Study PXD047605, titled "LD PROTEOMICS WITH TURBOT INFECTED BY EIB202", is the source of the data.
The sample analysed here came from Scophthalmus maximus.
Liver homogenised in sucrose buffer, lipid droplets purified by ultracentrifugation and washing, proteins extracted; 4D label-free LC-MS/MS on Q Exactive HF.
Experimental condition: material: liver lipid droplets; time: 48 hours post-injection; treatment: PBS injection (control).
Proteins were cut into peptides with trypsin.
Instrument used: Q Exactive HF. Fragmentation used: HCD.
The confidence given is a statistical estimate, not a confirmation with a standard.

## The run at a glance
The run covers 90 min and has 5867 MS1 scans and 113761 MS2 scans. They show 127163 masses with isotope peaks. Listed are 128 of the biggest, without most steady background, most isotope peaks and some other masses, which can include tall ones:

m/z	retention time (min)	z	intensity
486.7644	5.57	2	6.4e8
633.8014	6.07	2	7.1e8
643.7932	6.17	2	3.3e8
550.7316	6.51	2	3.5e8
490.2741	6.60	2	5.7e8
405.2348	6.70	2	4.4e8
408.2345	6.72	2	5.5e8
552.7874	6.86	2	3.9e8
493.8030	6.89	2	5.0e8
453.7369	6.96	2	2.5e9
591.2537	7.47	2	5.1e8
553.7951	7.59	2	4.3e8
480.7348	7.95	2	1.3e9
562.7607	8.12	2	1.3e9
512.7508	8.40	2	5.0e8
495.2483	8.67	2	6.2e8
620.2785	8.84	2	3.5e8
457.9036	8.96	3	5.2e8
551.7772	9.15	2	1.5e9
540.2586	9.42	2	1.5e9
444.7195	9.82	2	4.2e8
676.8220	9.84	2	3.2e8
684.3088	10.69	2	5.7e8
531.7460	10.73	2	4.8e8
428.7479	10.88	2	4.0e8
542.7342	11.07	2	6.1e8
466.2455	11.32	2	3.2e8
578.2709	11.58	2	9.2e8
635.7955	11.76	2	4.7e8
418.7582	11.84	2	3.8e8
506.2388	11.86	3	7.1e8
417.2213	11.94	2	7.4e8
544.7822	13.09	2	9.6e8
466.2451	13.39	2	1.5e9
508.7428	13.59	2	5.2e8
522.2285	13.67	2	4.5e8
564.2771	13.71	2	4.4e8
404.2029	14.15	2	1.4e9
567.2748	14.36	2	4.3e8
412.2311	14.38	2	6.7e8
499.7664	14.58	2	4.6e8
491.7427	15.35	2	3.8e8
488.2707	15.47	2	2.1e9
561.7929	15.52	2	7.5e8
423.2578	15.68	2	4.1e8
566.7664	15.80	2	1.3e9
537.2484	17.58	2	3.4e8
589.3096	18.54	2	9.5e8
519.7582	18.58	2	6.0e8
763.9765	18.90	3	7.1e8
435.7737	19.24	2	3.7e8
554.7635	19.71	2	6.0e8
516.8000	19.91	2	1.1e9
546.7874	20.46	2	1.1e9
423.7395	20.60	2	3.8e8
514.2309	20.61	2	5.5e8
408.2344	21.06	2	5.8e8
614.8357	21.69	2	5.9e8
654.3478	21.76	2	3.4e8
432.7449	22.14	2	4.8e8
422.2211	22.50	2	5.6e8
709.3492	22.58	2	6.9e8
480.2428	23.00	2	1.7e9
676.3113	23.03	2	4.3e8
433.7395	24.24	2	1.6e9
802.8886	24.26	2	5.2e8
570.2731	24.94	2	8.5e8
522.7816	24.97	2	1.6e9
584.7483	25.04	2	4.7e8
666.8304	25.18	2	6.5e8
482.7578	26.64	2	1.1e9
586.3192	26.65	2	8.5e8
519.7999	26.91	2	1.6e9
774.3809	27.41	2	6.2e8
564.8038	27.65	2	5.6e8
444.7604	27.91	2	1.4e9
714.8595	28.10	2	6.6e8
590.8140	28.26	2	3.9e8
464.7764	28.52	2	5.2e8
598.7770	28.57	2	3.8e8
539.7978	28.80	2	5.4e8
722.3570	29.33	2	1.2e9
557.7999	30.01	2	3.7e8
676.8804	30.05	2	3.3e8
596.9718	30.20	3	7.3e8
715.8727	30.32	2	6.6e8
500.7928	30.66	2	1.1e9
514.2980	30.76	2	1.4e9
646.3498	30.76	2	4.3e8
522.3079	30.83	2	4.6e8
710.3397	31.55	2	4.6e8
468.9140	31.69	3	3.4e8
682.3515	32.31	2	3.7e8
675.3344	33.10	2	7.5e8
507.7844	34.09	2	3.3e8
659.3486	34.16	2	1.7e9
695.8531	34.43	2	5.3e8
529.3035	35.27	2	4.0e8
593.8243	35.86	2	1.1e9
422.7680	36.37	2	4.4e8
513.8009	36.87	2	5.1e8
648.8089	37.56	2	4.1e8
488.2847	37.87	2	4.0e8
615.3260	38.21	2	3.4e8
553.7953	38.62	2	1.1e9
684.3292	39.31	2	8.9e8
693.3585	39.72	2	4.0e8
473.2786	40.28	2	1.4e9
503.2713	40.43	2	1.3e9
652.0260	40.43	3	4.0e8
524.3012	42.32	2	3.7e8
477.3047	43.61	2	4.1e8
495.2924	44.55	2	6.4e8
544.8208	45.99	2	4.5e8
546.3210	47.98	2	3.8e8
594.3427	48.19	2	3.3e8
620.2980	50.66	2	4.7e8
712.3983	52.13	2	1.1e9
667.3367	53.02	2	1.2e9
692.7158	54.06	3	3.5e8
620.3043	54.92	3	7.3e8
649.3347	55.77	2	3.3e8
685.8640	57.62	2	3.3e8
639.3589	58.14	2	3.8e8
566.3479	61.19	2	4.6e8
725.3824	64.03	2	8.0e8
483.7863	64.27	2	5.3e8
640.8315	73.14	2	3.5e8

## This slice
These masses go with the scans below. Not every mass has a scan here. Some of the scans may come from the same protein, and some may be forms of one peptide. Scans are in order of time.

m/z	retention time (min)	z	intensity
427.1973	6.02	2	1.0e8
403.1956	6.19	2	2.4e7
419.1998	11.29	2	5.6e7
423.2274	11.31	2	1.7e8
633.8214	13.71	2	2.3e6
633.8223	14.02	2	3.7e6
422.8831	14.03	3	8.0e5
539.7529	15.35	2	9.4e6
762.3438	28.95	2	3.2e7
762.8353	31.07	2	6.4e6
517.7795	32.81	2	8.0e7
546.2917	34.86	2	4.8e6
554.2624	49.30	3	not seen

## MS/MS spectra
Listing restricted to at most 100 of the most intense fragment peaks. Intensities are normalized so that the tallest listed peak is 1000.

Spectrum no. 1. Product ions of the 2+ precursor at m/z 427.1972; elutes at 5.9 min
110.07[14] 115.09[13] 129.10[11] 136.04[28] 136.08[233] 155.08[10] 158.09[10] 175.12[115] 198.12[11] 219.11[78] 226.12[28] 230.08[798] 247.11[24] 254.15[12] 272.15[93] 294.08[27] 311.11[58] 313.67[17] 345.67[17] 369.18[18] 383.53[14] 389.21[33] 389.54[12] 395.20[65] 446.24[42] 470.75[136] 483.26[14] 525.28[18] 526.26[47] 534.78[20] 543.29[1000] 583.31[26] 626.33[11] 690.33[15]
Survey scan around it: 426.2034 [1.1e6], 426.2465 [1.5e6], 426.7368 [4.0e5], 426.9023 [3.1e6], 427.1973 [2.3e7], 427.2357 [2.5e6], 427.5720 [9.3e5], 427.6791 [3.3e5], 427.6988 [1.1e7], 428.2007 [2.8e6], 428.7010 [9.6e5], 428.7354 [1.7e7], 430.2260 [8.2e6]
Candidates, best first:
1) YM(+15.99)PGVDR, probability 0.99
Peak annotations: imm. Y at 136.08; int PG at 155.08; y1-NH3 at 158.09; y1 at 175.12; b2-CH4SO at 247.11; int PGV at 254.15; y5++ at 272.15; b2 at 311.11; y6-CH4SO++ at 313.67; y6++ at 345.67; int PGVD at 369.18; precursor-CH4SO++ at 395.20; y4 at 446.24; y5-H2O at 525.28; y5-NH3 at 526.26; y5 at 543.29; y6-CH4SO at 626.33; y6 at 690.33

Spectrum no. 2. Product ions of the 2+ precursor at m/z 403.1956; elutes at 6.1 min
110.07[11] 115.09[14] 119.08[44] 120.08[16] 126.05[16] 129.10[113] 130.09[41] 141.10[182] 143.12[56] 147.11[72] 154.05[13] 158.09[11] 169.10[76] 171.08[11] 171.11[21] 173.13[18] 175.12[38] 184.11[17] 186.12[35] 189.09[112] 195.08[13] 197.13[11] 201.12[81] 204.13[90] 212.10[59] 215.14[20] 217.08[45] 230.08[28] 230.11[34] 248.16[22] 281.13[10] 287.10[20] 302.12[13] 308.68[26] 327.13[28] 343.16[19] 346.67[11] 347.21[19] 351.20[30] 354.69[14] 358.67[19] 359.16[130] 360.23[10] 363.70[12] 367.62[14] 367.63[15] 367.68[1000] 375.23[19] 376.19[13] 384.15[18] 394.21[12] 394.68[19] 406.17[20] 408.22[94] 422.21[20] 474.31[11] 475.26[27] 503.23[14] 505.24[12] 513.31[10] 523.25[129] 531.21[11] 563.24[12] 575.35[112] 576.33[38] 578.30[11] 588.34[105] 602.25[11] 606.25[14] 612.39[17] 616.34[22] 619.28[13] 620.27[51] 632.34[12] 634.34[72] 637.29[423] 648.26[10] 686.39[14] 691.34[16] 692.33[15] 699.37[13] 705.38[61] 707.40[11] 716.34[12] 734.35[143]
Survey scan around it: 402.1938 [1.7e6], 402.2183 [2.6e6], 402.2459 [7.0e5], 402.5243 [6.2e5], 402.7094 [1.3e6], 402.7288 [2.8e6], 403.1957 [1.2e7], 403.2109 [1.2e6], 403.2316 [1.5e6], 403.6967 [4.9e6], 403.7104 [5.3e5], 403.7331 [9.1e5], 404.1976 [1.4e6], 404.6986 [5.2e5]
Candidates, best first:
1) APNDGFGK, probability 0.99
Peak annotations: imm. F at 120.08; y1-H2O at 129.10; y1-NH3 at 130.09; a2 at 141.10; y1 at 147.11; b2 at 169.10; int PN-CO at 184.11; y2-H2O at 186.12; y2 at 204.13; int PN at 212.10; int ND at 230.08; int NDG at 287.10; int PND at 327.13; y3 at 351.20; y7-H2O++ at 358.67; y7-NH3++ at 359.16; y7++ at 367.68; int PNDG at 384.15; precursor-NH3++ at 394.68; y4 at 408.22; y5-H2O at 505.24; y5 at 523.25; b6 at 602.25; y6-H2O at 619.28; y6-NH3 at 620.27; y6 at 637.29; y7-H2O at 716.34; y7 at 734.35

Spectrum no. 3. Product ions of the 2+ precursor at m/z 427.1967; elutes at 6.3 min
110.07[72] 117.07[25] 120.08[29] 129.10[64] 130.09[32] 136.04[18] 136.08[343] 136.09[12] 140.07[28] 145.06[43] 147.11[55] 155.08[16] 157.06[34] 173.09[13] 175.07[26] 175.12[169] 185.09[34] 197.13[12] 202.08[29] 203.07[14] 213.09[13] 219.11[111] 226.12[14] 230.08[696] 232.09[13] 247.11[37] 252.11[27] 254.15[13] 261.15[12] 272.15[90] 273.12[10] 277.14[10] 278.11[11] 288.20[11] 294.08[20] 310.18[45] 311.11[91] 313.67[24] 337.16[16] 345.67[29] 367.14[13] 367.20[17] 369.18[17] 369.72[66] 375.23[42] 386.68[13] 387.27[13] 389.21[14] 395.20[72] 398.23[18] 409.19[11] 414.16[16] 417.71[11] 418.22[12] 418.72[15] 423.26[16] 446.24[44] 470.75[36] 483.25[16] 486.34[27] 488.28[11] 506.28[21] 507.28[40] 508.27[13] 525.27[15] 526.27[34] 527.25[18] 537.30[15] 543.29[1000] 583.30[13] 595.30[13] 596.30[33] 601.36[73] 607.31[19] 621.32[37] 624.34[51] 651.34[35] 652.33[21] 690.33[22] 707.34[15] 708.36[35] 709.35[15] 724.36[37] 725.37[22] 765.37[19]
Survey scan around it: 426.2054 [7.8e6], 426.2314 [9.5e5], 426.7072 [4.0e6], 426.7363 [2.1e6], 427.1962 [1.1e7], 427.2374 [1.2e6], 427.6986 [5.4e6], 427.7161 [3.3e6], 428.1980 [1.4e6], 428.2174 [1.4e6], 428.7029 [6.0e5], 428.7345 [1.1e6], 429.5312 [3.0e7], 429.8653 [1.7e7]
The same precursor as scan 1 and at about the same time. The peaks in common include that scan's b2, y1, y4, y5, y5++, y6 and y6++.
Candidates, best first:
1) YM(+15.99)PGVDR, probability 0.99
Peak annotations: imm. Y at 136.08; int PG at 155.08; y1 at 175.12; b2-CH4SO at 247.11; int PGV at 254.15; y5++ at 272.15; y2-NH3 at 273.12; b2 at 311.11; y6-CH4SO++ at 313.67; y6++ at 345.67; int PGVD at 369.18; y3 at 389.21; precursor-CH4SO++ at 395.20; y4 at 446.24; y5-H2O at 525.27; y5-NH3 at 526.27; y5 at 543.29; y6 at 690.33

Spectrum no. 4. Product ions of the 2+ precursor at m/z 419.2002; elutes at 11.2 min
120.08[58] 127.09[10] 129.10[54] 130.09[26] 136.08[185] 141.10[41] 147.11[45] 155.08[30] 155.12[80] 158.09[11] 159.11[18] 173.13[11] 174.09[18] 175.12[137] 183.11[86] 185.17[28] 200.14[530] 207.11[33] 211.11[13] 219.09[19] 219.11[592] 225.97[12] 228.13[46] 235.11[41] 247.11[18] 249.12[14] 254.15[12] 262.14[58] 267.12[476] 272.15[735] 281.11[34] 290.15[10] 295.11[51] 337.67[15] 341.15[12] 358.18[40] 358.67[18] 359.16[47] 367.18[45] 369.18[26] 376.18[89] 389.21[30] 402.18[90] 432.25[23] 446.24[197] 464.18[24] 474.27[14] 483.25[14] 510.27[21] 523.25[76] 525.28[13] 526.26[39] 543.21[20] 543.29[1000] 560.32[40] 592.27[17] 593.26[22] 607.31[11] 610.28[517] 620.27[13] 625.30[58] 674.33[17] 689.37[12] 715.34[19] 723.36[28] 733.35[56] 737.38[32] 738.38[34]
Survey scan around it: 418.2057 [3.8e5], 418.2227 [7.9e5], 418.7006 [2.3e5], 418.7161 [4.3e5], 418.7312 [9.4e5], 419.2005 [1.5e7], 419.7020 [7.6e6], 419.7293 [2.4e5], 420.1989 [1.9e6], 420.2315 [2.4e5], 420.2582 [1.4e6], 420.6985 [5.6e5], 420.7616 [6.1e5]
Compared with scan 3, this peptide measures about 15.99 Da lighter. The peaks in common include scan 3's y1, y3, y4, y5 and y5++. Shifted by that mass, divided by the ion's charge: that scan's b2 to 295.11, y6 to 674.33, y6++ to 337.67.
Candidates, best first:
1) YMPGVDR, probability 0.99
Peak annotations: int PG-CO at 127.09; imm. Y at 136.08; int PG at 155.08; y1-NH3 at 158.09; y1 at 175.12; int PGV at 254.15; a2 at 267.12; y5++ at 272.15; y2 at 290.15; b2 at 295.11; y6++ at 337.67; y3 at 389.21; y4 at 446.24; y5-H2O at 525.28; y5-NH3 at 526.26; y5 at 543.29; y6 at 674.33

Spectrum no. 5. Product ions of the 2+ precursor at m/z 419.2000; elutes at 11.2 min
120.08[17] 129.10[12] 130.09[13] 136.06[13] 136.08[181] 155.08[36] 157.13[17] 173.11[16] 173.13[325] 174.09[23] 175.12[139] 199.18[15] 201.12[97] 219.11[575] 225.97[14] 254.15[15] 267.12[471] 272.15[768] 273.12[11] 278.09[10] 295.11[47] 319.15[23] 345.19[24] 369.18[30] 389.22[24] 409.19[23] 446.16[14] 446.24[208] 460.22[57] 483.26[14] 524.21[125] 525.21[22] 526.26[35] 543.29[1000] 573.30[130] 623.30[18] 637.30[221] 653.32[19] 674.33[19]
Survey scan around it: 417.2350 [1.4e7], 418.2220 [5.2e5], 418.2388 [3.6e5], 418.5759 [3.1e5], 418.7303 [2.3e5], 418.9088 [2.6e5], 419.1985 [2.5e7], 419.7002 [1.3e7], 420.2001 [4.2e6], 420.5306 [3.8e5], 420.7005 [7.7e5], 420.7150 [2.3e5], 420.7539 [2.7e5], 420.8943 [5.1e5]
The same precursor as scan 4 and at about the same time. Recurring here: that scan's b2, y1, y3, y4, y5, y5++ and y6.
Candidates, best first:
1) YMPGVDR, probability 0.99
Peak annotations: imm. Y at 136.08; int PG at 155.08; y1 at 175.12; int PGV at 254.15; a2 at 267.12; y5++ at 272.15; y2-NH3 at 273.12; b2 at 295.11; int PGVD at 369.18; y3 at 389.22; y4 at 446.24; y5-NH3 at 526.26; y5 at 543.29; y6 at 674.33

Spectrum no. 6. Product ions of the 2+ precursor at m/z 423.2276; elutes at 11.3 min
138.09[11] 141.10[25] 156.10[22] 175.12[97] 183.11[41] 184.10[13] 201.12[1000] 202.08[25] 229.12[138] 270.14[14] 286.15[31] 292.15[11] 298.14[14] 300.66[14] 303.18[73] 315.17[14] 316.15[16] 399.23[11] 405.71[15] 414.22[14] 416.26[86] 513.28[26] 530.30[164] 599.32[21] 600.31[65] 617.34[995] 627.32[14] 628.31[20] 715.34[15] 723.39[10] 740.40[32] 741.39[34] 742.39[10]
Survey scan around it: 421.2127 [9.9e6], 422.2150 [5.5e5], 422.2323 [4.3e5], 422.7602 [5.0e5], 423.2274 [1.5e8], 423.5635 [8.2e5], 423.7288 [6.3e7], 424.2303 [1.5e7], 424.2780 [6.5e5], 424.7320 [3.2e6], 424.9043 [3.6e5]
Candidates, best first:
1) DLSNLQR, probability 0.90
Peak annotations: y1 at 175.12; a2 at 201.12; int SN at 202.08; b2 at 229.12; y2-NH3 at 286.15; b3-H2O at 298.14; y5-NH3++ at 300.66; y2 at 303.18; int LSN at 315.17; b3 at 316.15; y3-NH3 at 399.23; precursor-H2O++ at 414.22; y3 at 416.26; y4-NH3 at 513.28; y4 at 530.30; y5-NH3 at 600.31; y5 at 617.34

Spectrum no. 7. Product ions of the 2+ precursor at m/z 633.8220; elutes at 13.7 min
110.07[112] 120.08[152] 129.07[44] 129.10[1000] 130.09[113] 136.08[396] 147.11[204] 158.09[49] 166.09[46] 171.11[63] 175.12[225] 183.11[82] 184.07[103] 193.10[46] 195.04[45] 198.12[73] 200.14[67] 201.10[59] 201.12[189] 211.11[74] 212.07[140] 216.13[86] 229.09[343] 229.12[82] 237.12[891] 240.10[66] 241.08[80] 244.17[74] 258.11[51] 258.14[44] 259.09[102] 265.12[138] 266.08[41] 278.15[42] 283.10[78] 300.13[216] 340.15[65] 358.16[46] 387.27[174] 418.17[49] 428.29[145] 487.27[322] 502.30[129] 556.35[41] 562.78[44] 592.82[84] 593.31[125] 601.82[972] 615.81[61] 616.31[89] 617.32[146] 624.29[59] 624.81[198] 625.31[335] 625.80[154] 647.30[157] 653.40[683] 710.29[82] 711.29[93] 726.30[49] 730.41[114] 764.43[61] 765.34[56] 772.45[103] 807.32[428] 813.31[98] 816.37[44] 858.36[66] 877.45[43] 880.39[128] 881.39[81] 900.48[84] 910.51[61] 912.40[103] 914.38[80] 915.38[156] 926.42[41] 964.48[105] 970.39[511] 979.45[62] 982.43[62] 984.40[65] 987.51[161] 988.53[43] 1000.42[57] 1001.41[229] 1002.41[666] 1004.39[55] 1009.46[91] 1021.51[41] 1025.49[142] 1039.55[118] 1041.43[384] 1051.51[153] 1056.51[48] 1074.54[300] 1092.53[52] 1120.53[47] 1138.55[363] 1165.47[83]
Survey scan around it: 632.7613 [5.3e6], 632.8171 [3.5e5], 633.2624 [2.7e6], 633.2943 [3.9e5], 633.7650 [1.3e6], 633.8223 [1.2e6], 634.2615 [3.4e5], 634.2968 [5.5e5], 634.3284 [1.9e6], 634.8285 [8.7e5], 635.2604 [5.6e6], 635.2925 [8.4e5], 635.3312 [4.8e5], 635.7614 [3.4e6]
Candidates, best first:
1) KSSSM(+15.99)LDDVIR, probability 0.99
Peak annotations: y1-NH3 at 158.09; y1 at 175.12; b2-H2O at 198.12; b2 at 216.13; y3 at 387.27; y4 at 502.30; precursor-CH4SO++ at 601.82; y5 at 617.32; precursor-H2O++ at 624.81; precursor-NH3++ at 625.31; y6 at 730.41; b7 at 765.34; b8-CH4SO at 816.37; y7 at 877.45; y8-CH4SO at 900.48; y8 at 964.48; b9 at 979.45; y9-CH4SO at 987.51; y9 at 1051.51; y10-CH4SO at 1074.54; b10 at 1092.53; y10-H2O at 1120.53; y10 at 1138.55

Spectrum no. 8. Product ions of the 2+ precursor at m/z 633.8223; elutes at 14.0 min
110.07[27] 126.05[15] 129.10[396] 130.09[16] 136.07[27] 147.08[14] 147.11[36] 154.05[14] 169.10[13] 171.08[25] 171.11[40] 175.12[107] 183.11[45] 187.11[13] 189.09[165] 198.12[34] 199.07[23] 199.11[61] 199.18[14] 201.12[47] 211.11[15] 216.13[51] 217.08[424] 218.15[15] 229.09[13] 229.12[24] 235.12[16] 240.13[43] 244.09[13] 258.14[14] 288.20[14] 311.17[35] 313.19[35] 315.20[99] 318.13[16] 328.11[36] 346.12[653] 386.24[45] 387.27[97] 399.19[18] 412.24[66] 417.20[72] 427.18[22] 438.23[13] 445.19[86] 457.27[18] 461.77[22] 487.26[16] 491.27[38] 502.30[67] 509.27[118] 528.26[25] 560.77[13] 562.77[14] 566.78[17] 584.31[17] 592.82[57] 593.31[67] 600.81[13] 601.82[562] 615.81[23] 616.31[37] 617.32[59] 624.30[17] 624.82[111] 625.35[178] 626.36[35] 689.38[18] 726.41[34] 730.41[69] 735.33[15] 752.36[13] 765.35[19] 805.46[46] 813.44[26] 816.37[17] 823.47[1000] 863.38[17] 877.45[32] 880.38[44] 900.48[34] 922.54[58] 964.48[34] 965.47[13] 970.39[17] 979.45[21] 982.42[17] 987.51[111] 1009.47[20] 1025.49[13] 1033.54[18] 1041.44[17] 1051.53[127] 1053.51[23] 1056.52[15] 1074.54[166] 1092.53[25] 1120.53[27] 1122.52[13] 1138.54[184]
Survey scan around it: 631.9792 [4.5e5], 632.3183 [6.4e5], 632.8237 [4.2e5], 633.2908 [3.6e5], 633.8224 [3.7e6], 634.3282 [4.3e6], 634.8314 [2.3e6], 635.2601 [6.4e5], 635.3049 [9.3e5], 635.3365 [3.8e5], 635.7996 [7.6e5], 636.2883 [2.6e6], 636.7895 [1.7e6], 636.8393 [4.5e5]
Same precursor as scan 7 and at about the same time. Shared peaks include that scan's y1, y3, y4, y5, y6, y7, y8 and y10.
Candidates, best first:
1) KSSSM(+15.99)LDDVIR, probability 0.99
Peak annotations: y1 at 175.12; b2-H2O at 198.12; b2-NH3 at 199.11; b2 at 216.13; y2 at 288.20; y3 at 387.27; y4 at 502.30; y10-H2O++ at 560.77; precursor-CH4SO++ at 601.82; y5 at 617.32; precursor-H2O++ at 624.82; y6 at 730.41; b7 at 765.35; y7-CH4SO at 813.44; b8-CH4SO at 816.37; y7 at 877.45; b8 at 880.38; y8-CH4SO at 900.48; y8 at 964.48; b9 at 979.45; y9-CH4SO at 987.51; y10-CH4SO at 1074.54; b10 at 1092.53; y10-H2O at 1120.53; y10 at 1138.54

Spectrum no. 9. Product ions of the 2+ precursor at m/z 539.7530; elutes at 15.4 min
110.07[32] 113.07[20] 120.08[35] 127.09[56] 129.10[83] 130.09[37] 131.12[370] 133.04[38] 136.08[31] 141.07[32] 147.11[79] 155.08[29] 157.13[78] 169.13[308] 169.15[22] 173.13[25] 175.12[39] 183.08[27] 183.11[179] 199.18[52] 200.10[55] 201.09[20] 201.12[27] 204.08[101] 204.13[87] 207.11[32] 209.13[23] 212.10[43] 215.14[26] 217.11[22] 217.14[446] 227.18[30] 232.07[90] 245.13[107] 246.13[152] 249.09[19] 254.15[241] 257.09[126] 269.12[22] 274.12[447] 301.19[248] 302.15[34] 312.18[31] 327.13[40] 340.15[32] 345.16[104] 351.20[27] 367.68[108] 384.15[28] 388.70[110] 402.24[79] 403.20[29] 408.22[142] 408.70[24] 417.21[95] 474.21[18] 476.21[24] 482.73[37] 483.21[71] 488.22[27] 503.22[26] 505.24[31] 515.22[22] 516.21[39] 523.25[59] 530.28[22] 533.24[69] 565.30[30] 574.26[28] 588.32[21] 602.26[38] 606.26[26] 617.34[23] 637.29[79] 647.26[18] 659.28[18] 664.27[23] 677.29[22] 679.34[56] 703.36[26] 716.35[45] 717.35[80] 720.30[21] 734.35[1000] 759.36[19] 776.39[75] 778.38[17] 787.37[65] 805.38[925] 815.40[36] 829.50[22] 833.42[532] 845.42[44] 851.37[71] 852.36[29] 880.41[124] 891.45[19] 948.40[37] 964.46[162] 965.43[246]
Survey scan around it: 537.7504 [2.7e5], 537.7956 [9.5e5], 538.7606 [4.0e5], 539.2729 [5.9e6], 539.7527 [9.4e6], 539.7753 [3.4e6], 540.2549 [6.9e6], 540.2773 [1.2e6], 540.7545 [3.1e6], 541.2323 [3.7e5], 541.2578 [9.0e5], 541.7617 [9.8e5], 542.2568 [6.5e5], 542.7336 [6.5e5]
Relative to scan 2, the neutral mass is about 273.11 Da heavier. Shared peaks include scan 2's y1, y2, y3, y4, y5, y6, y7 and y7++.
Candidates, best first:
1) LC(+57.02)APNDGFGK, probability 0.99
Peak annotations: imm. F at 120.08; y1-H2O at 129.10; y1-NH3 at 130.09; imm. C(cam) at 133.04; y1 at 147.11; int C(+57.02)A-CO at 204.08; y2 at 204.13; int PN at 212.10; int C(+57.02)A at 232.07; a2 at 246.13; b2 at 274.12; int PND at 327.13; b3 at 345.16; y3 at 351.20; y7++ at 367.68; y8++ at 403.20; y4 at 408.22; y9-H2O++ at 474.21; y9++ at 483.21; y5-H2O at 505.24; y5 at 523.25; y6 at 637.29; y7 at 734.35; y8-H2O at 787.37; y8 at 805.38

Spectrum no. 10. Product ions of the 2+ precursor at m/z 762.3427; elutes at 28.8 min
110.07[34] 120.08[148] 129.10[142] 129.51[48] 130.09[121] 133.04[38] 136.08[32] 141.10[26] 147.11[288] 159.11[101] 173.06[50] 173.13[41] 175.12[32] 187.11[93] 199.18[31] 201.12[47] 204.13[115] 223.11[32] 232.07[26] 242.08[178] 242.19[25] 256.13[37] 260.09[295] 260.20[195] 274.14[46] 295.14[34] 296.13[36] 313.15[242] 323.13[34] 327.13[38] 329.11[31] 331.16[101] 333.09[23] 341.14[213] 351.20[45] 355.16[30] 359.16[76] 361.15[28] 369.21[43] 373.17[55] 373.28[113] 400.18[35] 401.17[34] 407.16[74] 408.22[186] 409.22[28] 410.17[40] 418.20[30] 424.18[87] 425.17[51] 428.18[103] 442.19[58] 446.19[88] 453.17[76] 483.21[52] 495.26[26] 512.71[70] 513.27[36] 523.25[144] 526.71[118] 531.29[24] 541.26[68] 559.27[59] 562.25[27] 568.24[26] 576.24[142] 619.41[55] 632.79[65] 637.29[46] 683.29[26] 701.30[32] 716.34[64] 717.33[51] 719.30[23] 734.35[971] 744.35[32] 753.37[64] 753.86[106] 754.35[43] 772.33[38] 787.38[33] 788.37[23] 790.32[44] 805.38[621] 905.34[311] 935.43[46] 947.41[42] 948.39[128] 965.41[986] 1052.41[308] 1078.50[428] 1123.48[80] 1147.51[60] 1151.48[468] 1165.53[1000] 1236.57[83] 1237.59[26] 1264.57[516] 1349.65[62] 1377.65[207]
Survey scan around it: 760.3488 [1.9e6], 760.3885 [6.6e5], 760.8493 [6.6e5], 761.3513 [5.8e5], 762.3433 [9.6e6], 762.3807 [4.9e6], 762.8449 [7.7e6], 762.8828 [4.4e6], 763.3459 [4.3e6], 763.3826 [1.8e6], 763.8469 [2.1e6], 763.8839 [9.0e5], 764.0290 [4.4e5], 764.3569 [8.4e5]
Against scan 9, the neutral mass is about 445.18 Da heavier. Recurring here: scan 9's y2, y3, y4, y5, y6, y7, y8 and y9++. Shifted by that mass: scan 9's b2 to 719.30 (b7 here).
Candidates, best first:
1) GDSVSLC(+57.02)APNDGFGK, probability 0.99
Peak annotations: imm. F at 120.08; y1-H2O at 129.10; y1-NH3 at 130.09; imm. C(cam) at 133.04; y1 at 147.11; b2 at 173.06; int SL-CO at 173.13; y2-NH3 at 187.11; int SL at 201.12; y2 at 204.13; int C(+57.02)A at 232.07; b3-H2O at 242.08; b3 at 260.09; int PND at 327.13; a4 at 331.16; b4-H2O at 341.14; y3 at 351.20; b4 at 359.16; int SLC(+57.02) at 361.15; y4 at 408.22; a5 at 418.20; b5-H2O at 428.18; b5 at 446.19; y9++ at 483.21; y5 at 523.25; b6-H2O at 541.26; b6 at 559.27; y6 at 637.29; b7-H2O at 701.30; y7-H2O at 716.34; y7-NH3 at 717.33; b7 at 719.30; y7 at 734.35; b8-H2O at 772.33; y8-H2O at 787.38; y8 at 805.38; y9-H2O at 947.41; y9-NH3 at 948.39; y9 at 965.41; y10 at 1078.50; y11 at 1165.53
Apparently also in the isolation window: RTEC(+57.02)ENDFVLIK/2 at m/z 762.38, with y2 at 260.20; y3 at 373.28; y5 at 619.41; b7 at 905.34; b8 at 1052.41; b9 at 1151.48; b10 at 1264.57; b11 at 1377.65

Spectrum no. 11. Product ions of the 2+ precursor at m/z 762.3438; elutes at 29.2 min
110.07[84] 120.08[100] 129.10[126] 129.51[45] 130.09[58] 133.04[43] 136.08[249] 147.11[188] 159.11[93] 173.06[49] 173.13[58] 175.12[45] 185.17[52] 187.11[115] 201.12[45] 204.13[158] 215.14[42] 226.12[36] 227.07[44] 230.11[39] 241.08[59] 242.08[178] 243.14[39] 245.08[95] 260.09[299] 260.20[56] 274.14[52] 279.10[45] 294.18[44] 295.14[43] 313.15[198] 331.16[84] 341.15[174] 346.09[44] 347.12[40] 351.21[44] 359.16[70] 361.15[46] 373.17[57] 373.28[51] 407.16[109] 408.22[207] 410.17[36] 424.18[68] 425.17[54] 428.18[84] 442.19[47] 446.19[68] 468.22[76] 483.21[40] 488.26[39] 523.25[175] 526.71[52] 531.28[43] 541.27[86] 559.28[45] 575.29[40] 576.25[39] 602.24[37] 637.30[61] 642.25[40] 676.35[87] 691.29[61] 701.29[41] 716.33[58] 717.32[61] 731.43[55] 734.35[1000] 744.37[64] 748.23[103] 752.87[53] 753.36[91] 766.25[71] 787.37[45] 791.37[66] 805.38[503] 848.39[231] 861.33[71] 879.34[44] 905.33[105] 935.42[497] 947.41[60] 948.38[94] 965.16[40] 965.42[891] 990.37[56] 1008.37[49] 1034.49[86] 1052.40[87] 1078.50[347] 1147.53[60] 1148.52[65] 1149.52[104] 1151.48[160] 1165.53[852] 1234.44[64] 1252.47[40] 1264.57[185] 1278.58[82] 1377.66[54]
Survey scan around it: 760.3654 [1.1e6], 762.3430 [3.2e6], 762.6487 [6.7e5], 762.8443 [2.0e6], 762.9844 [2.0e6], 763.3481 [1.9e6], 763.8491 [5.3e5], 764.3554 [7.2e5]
Same precursor as scan 10 and at about the same time. The peaks in common include scan 10's y5, y6, y7, y8, y9, y9++, y10 and y11.
Candidates, best first:
1) GDSVSLC(+57.02)APNDGFGK, probability 0.99
Peak annotations: imm. F at 120.08; y1-H2O at 129.10; y1-NH3 at 130.09; imm. C(cam) at 133.04; y1 at 147.11; b2 at 173.06; int SL-CO at 173.13; y2-NH3 at 187.11; int SL at 201.12; y2 at 204.13; b3-H2O at 242.08; b3 at 260.09; int SVS at 274.14; a4 at 331.16; b4-H2O at 341.15; y3 at 351.21; b4 at 359.16; int SLC(+57.02) at 361.15; y4 at 408.22; b5-H2O at 428.18; b5 at 446.19; y9++ at 483.21; y5 at 523.25; b6-H2O at 541.27; b6 at 559.28; y6 at 637.30; b7-H2O at 701.29; y7-H2O at 716.33; y7-NH3 at 717.32; y7 at 734.35; y8-H2O at 787.37; y8 at 805.38; y9-H2O at 947.41; y9-NH3 at 948.38; y9 at 965.42; y10 at 1078.50; y11-H2O at 1147.53; y11 at 1165.53

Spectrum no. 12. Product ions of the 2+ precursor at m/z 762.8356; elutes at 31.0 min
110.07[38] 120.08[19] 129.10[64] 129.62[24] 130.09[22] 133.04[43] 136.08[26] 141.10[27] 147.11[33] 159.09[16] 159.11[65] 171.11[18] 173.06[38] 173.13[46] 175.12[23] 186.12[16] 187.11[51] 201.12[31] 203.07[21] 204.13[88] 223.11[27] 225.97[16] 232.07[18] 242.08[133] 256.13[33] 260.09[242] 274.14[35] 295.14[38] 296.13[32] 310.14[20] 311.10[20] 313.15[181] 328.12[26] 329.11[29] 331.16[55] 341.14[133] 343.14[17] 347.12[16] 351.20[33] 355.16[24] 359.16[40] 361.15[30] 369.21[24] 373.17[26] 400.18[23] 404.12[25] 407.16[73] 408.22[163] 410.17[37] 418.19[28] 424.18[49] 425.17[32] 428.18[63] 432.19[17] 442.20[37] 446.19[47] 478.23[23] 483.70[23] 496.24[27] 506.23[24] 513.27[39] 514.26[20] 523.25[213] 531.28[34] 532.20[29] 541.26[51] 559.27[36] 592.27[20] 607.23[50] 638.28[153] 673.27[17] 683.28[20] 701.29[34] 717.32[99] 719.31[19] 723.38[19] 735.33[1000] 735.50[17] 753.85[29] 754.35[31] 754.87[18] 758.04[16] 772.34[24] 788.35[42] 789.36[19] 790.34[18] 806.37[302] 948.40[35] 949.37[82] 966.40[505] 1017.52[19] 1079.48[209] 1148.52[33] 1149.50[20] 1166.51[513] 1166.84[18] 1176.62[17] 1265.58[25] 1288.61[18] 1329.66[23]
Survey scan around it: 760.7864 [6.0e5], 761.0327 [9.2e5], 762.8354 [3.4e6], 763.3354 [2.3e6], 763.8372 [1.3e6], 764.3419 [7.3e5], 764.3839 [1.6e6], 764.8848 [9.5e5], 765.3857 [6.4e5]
Relative to scan 11, the neutral mass is about 0.98 Da heavier. Shared peaks include that scan's b4, b5, b6, y1, y2, y3, y4 and y5. Moved by the same mass, divided by the ion's charge: scan 11's y6 to 638.28, y7 to 735.33, y8 to 806.37, y9 to 966.40, y9++ to 483.70.
Candidates, best first:
1) GDSVSLC(+57.02)APN(+0.98)DGFGK, probability 0.99
Peak annotations: imm. F at 120.08; y1-H2O at 129.10; y1-NH3 at 130.09; imm. C(cam) at 133.04; y1 at 147.11; b2 at 173.06; int SL-CO at 173.13; y2-H2O at 186.12; y2-NH3 at 187.11; int SL at 201.12; int DS at 203.07; y2 at 204.13; b3-H2O at 242.08; int SVS-H2O at 256.13; b3 at 260.09; int SVS at 274.14; int PN(+0.98)D at 328.12; a4 at 331.16; b4-H2O at 341.14; int SLC(+57.02)-H2O at 343.14; y3 at 351.20; b4 at 359.16; int SLC(+57.02) at 361.15; y4 at 408.22; a5 at 418.19; b5-H2O at 428.18; int SLC(+57.02)A at 432.19; b5 at 446.19; y9++ at 483.70; y5-NH3 at 506.23; y5 at 523.25; a6 at 531.28; int PN(+0.98)DGF at 532.20; b6-H2O at 541.26; b6 at 559.27; y6 at 638.28; b7-H2O at 701.29; y7-H2O at 717.32; y7 at 735.33; b8 at 790.34; y8 at 806.37; y9-H2O at 948.40; y9-NH3 at 949.37; y9 at 966.40; y10 at 1079.48; y11 at 1166.51; y12 at 1265.58

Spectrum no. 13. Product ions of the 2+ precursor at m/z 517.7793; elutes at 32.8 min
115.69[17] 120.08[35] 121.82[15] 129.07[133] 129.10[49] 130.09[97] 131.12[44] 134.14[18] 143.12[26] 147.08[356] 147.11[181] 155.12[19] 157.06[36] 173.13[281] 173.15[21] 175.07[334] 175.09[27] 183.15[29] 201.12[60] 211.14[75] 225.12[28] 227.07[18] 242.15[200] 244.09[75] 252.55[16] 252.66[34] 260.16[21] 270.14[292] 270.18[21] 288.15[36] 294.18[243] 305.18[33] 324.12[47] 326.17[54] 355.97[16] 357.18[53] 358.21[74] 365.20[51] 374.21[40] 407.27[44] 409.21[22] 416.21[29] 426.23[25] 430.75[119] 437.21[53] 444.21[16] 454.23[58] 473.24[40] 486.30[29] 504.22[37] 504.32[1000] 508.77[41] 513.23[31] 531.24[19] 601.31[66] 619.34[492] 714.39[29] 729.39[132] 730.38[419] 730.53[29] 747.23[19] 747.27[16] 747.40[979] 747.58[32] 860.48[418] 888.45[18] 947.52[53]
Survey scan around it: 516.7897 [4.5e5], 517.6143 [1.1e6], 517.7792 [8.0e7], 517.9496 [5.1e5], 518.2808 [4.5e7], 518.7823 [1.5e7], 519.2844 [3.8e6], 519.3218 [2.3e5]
Candidates, best first:
1) SSIQDPLFK, probability 0.99
Peak annotations: imm. F at 120.08; y1-H2O at 129.10; y1-NH3 at 130.09; a2 at 147.08; y1 at 147.11; b2-H2O at 157.06; int SI-CO at 173.13; b2 at 175.07; int PL-CO at 183.15; int SI at 201.12; int PL at 211.14; int IQ at 242.15; int QD at 244.09; y4++ at 252.66; a3 at 260.16; b3-H2O at 270.14; b3 at 288.15; y2 at 294.18; int DPL at 326.17; int IQD at 357.18; int PLF at 358.21; y6-H2O++ at 365.20; y6++ at 374.21; y3 at 407.27; b4 at 416.21; y7++ at 430.75; int SIQD at 444.21; int IQDP at 454.23; int DPLF at 473.24; y4-H2O at 486.30; y4 at 504.32; precursor-H2O++ at 508.77; b5-H2O at 513.23; b5 at 531.24; y5 at 619.34; y6-H2O at 729.39; y6-NH3 at 730.38; y6 at 747.40; y7 at 860.48; b8 at 888.45; y8 at 947.52

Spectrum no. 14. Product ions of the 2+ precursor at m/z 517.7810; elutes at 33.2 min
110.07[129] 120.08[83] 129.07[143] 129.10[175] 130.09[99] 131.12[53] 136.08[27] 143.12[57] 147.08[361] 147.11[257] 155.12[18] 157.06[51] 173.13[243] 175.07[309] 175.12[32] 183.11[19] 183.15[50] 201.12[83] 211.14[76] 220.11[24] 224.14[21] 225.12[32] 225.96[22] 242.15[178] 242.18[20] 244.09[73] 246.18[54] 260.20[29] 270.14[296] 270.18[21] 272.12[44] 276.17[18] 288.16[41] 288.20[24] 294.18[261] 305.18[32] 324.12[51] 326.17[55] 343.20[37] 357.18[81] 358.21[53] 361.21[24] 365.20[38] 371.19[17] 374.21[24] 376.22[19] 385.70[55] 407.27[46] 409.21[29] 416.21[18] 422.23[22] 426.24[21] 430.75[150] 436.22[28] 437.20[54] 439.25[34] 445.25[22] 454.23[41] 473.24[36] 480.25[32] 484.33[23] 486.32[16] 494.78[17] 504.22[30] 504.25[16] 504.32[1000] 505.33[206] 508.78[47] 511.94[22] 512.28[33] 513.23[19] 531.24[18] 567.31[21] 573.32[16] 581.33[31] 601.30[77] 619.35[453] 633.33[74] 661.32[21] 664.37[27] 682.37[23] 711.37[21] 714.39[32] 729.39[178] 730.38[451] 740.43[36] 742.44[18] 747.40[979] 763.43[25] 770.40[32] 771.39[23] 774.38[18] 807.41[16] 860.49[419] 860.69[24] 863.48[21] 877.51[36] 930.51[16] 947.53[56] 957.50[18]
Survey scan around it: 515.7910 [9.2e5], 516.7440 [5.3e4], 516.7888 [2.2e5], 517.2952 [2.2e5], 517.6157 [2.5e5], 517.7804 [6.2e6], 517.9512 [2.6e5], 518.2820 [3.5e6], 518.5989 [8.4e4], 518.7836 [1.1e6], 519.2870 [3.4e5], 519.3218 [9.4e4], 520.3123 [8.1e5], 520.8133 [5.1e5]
The same precursor as scan 13 and at about the same time. Recurring here: scan 13's y3, y4, y5, y6, y6++, y7, y7++ and y8.
Candidates, best first:
1) SSIQDPLFK, probability 0.99
Peak annotations: imm. F at 120.08; y1-H2O at 129.10; y1-NH3 at 130.09; a2 at 147.08; y1 at 147.11; b2-H2O at 157.06; int SI-CO at 173.13; b2 at 175.07; int SI-H2O at 183.11; int PL-CO at 183.15; int SI at 201.12; int PL at 211.14; int IQ at 242.15; int QD at 244.09; b3-H2O at 270.14; y2-H2O at 276.17; b3 at 288.16; y2 at 294.18; int DPL at 326.17; int IQD at 357.18; int PLF at 358.21; y6-H2O++ at 365.20; y6++ at 374.21; y3 at 407.27; b4 at 416.21; y7-NH3++ at 422.23; y7++ at 430.75; int IQDP at 454.23; int DPLF at 473.24; y4 at 504.32; precursor-H2O++ at 508.78; b5-H2O at 513.23; b5 at 531.24; y5 at 619.35; y6-H2O at 729.39; y6-NH3 at 730.38; y6 at 747.40; y7 at 860.49; y8 at 947.53

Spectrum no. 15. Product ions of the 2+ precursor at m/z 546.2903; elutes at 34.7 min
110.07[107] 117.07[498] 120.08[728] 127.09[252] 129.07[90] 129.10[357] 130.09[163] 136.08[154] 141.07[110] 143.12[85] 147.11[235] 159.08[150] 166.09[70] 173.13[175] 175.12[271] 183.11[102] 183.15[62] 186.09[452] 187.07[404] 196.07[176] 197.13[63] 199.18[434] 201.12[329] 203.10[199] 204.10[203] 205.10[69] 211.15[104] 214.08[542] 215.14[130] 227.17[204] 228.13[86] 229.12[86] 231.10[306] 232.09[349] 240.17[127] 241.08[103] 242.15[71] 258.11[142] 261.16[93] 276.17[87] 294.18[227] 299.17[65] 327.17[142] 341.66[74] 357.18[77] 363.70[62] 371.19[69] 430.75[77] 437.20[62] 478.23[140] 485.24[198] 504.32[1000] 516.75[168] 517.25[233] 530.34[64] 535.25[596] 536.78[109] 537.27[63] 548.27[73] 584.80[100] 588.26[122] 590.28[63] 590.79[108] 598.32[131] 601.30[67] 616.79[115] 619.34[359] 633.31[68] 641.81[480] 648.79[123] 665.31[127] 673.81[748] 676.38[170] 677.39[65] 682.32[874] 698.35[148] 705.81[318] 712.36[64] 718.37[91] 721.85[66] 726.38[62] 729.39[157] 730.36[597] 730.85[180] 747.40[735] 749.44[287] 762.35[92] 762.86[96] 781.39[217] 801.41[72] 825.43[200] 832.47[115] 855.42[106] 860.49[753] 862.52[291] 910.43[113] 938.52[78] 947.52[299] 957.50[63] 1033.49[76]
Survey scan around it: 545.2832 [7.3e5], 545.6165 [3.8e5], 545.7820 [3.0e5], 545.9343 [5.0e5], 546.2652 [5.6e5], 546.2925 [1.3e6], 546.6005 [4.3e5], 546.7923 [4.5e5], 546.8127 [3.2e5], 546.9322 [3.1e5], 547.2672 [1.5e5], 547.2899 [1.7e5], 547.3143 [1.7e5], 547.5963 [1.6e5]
Compared with scan 14, this peptide measures about 57.02 Da heavier. The peaks in common include scan 14's y1, y2, y4, y5, y6, y7, y7++ and y8. Moved by the same mass: scan 14's b2 to 232.09, b5 to 588.26.
Candidates, best first:
1) (+57.02)-SSIQDPLFK, probability 0.85
2) another sequence or form, probability 0.15
Peak annotations: a1 at 117.07; imm. F at 120.08; y1-H2O at 129.10; y1-NH3 at 130.09; y1 at 147.11; a2 at 204.10; b2-H2O at 214.08; b2 at 232.09; y2-H2O at 276.17; y2 at 294.18; b3-H2O at 327.17; int IQD at 357.18; y7++ at 430.75; y4 at 504.32; b5 at 588.26; y5 at 619.34; y6-H2O at 729.39; y6 at 747.40; y7 at 860.49; y8 at 947.52

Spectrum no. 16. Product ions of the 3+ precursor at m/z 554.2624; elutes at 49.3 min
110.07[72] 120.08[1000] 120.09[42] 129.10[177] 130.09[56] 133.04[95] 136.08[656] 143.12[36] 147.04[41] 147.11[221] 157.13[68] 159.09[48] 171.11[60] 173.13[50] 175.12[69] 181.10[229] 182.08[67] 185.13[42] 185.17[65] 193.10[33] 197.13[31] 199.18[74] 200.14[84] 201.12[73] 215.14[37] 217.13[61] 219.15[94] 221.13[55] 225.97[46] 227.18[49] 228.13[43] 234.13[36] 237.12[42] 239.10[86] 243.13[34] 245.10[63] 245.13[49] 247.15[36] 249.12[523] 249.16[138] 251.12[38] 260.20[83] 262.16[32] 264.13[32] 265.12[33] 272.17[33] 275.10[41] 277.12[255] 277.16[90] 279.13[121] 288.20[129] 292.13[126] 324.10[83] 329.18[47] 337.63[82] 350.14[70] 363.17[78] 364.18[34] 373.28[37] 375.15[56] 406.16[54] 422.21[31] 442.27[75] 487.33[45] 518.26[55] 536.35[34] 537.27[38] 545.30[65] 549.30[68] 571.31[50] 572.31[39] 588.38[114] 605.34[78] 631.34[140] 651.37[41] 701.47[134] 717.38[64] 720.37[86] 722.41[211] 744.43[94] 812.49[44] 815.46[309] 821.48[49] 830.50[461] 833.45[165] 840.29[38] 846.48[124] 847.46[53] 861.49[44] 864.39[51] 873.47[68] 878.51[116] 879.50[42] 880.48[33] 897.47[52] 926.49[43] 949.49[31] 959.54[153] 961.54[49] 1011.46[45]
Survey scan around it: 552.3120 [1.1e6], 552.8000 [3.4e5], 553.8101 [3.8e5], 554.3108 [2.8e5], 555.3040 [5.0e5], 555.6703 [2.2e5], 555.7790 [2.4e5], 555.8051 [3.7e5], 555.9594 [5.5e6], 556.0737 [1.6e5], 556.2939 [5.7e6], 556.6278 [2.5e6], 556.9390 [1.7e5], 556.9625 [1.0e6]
Candidates, best first:
1) YC(+57.02)PTTC(+57.02)GVADYLLK, probability 0.99
Peak annotations: y1-H2O at 129.10; y1-NH3 at 130.09; imm. C(cam) at 133.04; imm. Y at 136.08; y1 at 147.11; y2 at 260.20; b2 at 324.10; y3 at 373.28; y4 at 536.35; y5 at 651.37; y6 at 722.41; y7 at 821.48; b7 at 840.29; y8-NH3 at 861.49; y8 at 878.51
Apparently also in the isolation window: FEELTNLIK/2 at m/z 553.81, with b2 at 277.12; b3 at 406.16; y4 at 487.33; y5 at 588.38; y7 at 830.50; y8 at 959.54

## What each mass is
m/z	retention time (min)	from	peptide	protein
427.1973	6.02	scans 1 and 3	YM(+15.99)PGVDR	Putative fibrinogen gamma chain (A0A2U9BMP2)
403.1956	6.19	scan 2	APNDGFGK	Putative fibrinogen gamma chain (A0A2U9BMP2)
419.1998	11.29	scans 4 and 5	YMPGVDR	Putative fibrinogen gamma chain (A0A2U9BMP2)
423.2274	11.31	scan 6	DLSNLQR	Putative fibrinogen gamma chain (A0A2U9BMP2)
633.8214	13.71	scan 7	KSSSM(+15.99)LDDVIR	Putative fibrinogen gamma chain (A0A2U9BMP2)
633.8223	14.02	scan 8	KSSSM(+15.99)LDDVIR	Putative fibrinogen gamma chain (A0A2U9BMP2)
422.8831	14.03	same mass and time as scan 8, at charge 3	KSSSM(+15.99)LDDVIR	Putative fibrinogen gamma chain (A0A2U9BMP2)
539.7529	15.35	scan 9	LC(+57.02)APNDGFGK	Putative fibrinogen gamma chain (A0A2U9BMP2)
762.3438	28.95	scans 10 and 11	GDSVSLC(+57.02)APNDGFGK	Putative fibrinogen gamma chain (A0A2U9BMP2)
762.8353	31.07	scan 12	GDSVSLC(+57.02)APN(+0.98)DGFGK	Putative fibrinogen gamma chain (A0A2U9BMP2)
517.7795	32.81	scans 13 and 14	SSIQDPLFK	Putative fibrinogen gamma chain (A0A2U9BMP2)
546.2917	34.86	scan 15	(+57.02)-SSIQDPLFK	Putative fibrinogen gamma chain (A0A2U9BMP2)
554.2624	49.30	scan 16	YC(+57.02)PTTC(+57.02)GVADYLLK	Putative fibrinogen gamma chain (A0A2U9BMP2)

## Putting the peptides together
- Scans 1, 2, 3, 4, 5, 6, 7, 8, 9, 10, 11, 12, 13, 14, 15 and 16: 8 peptides of Putative fibrinogen gamma chain (SMAX5B_011451, A0A2U9BMP2). These scans cover residues 25-67 and 96-115 of its 431 residues.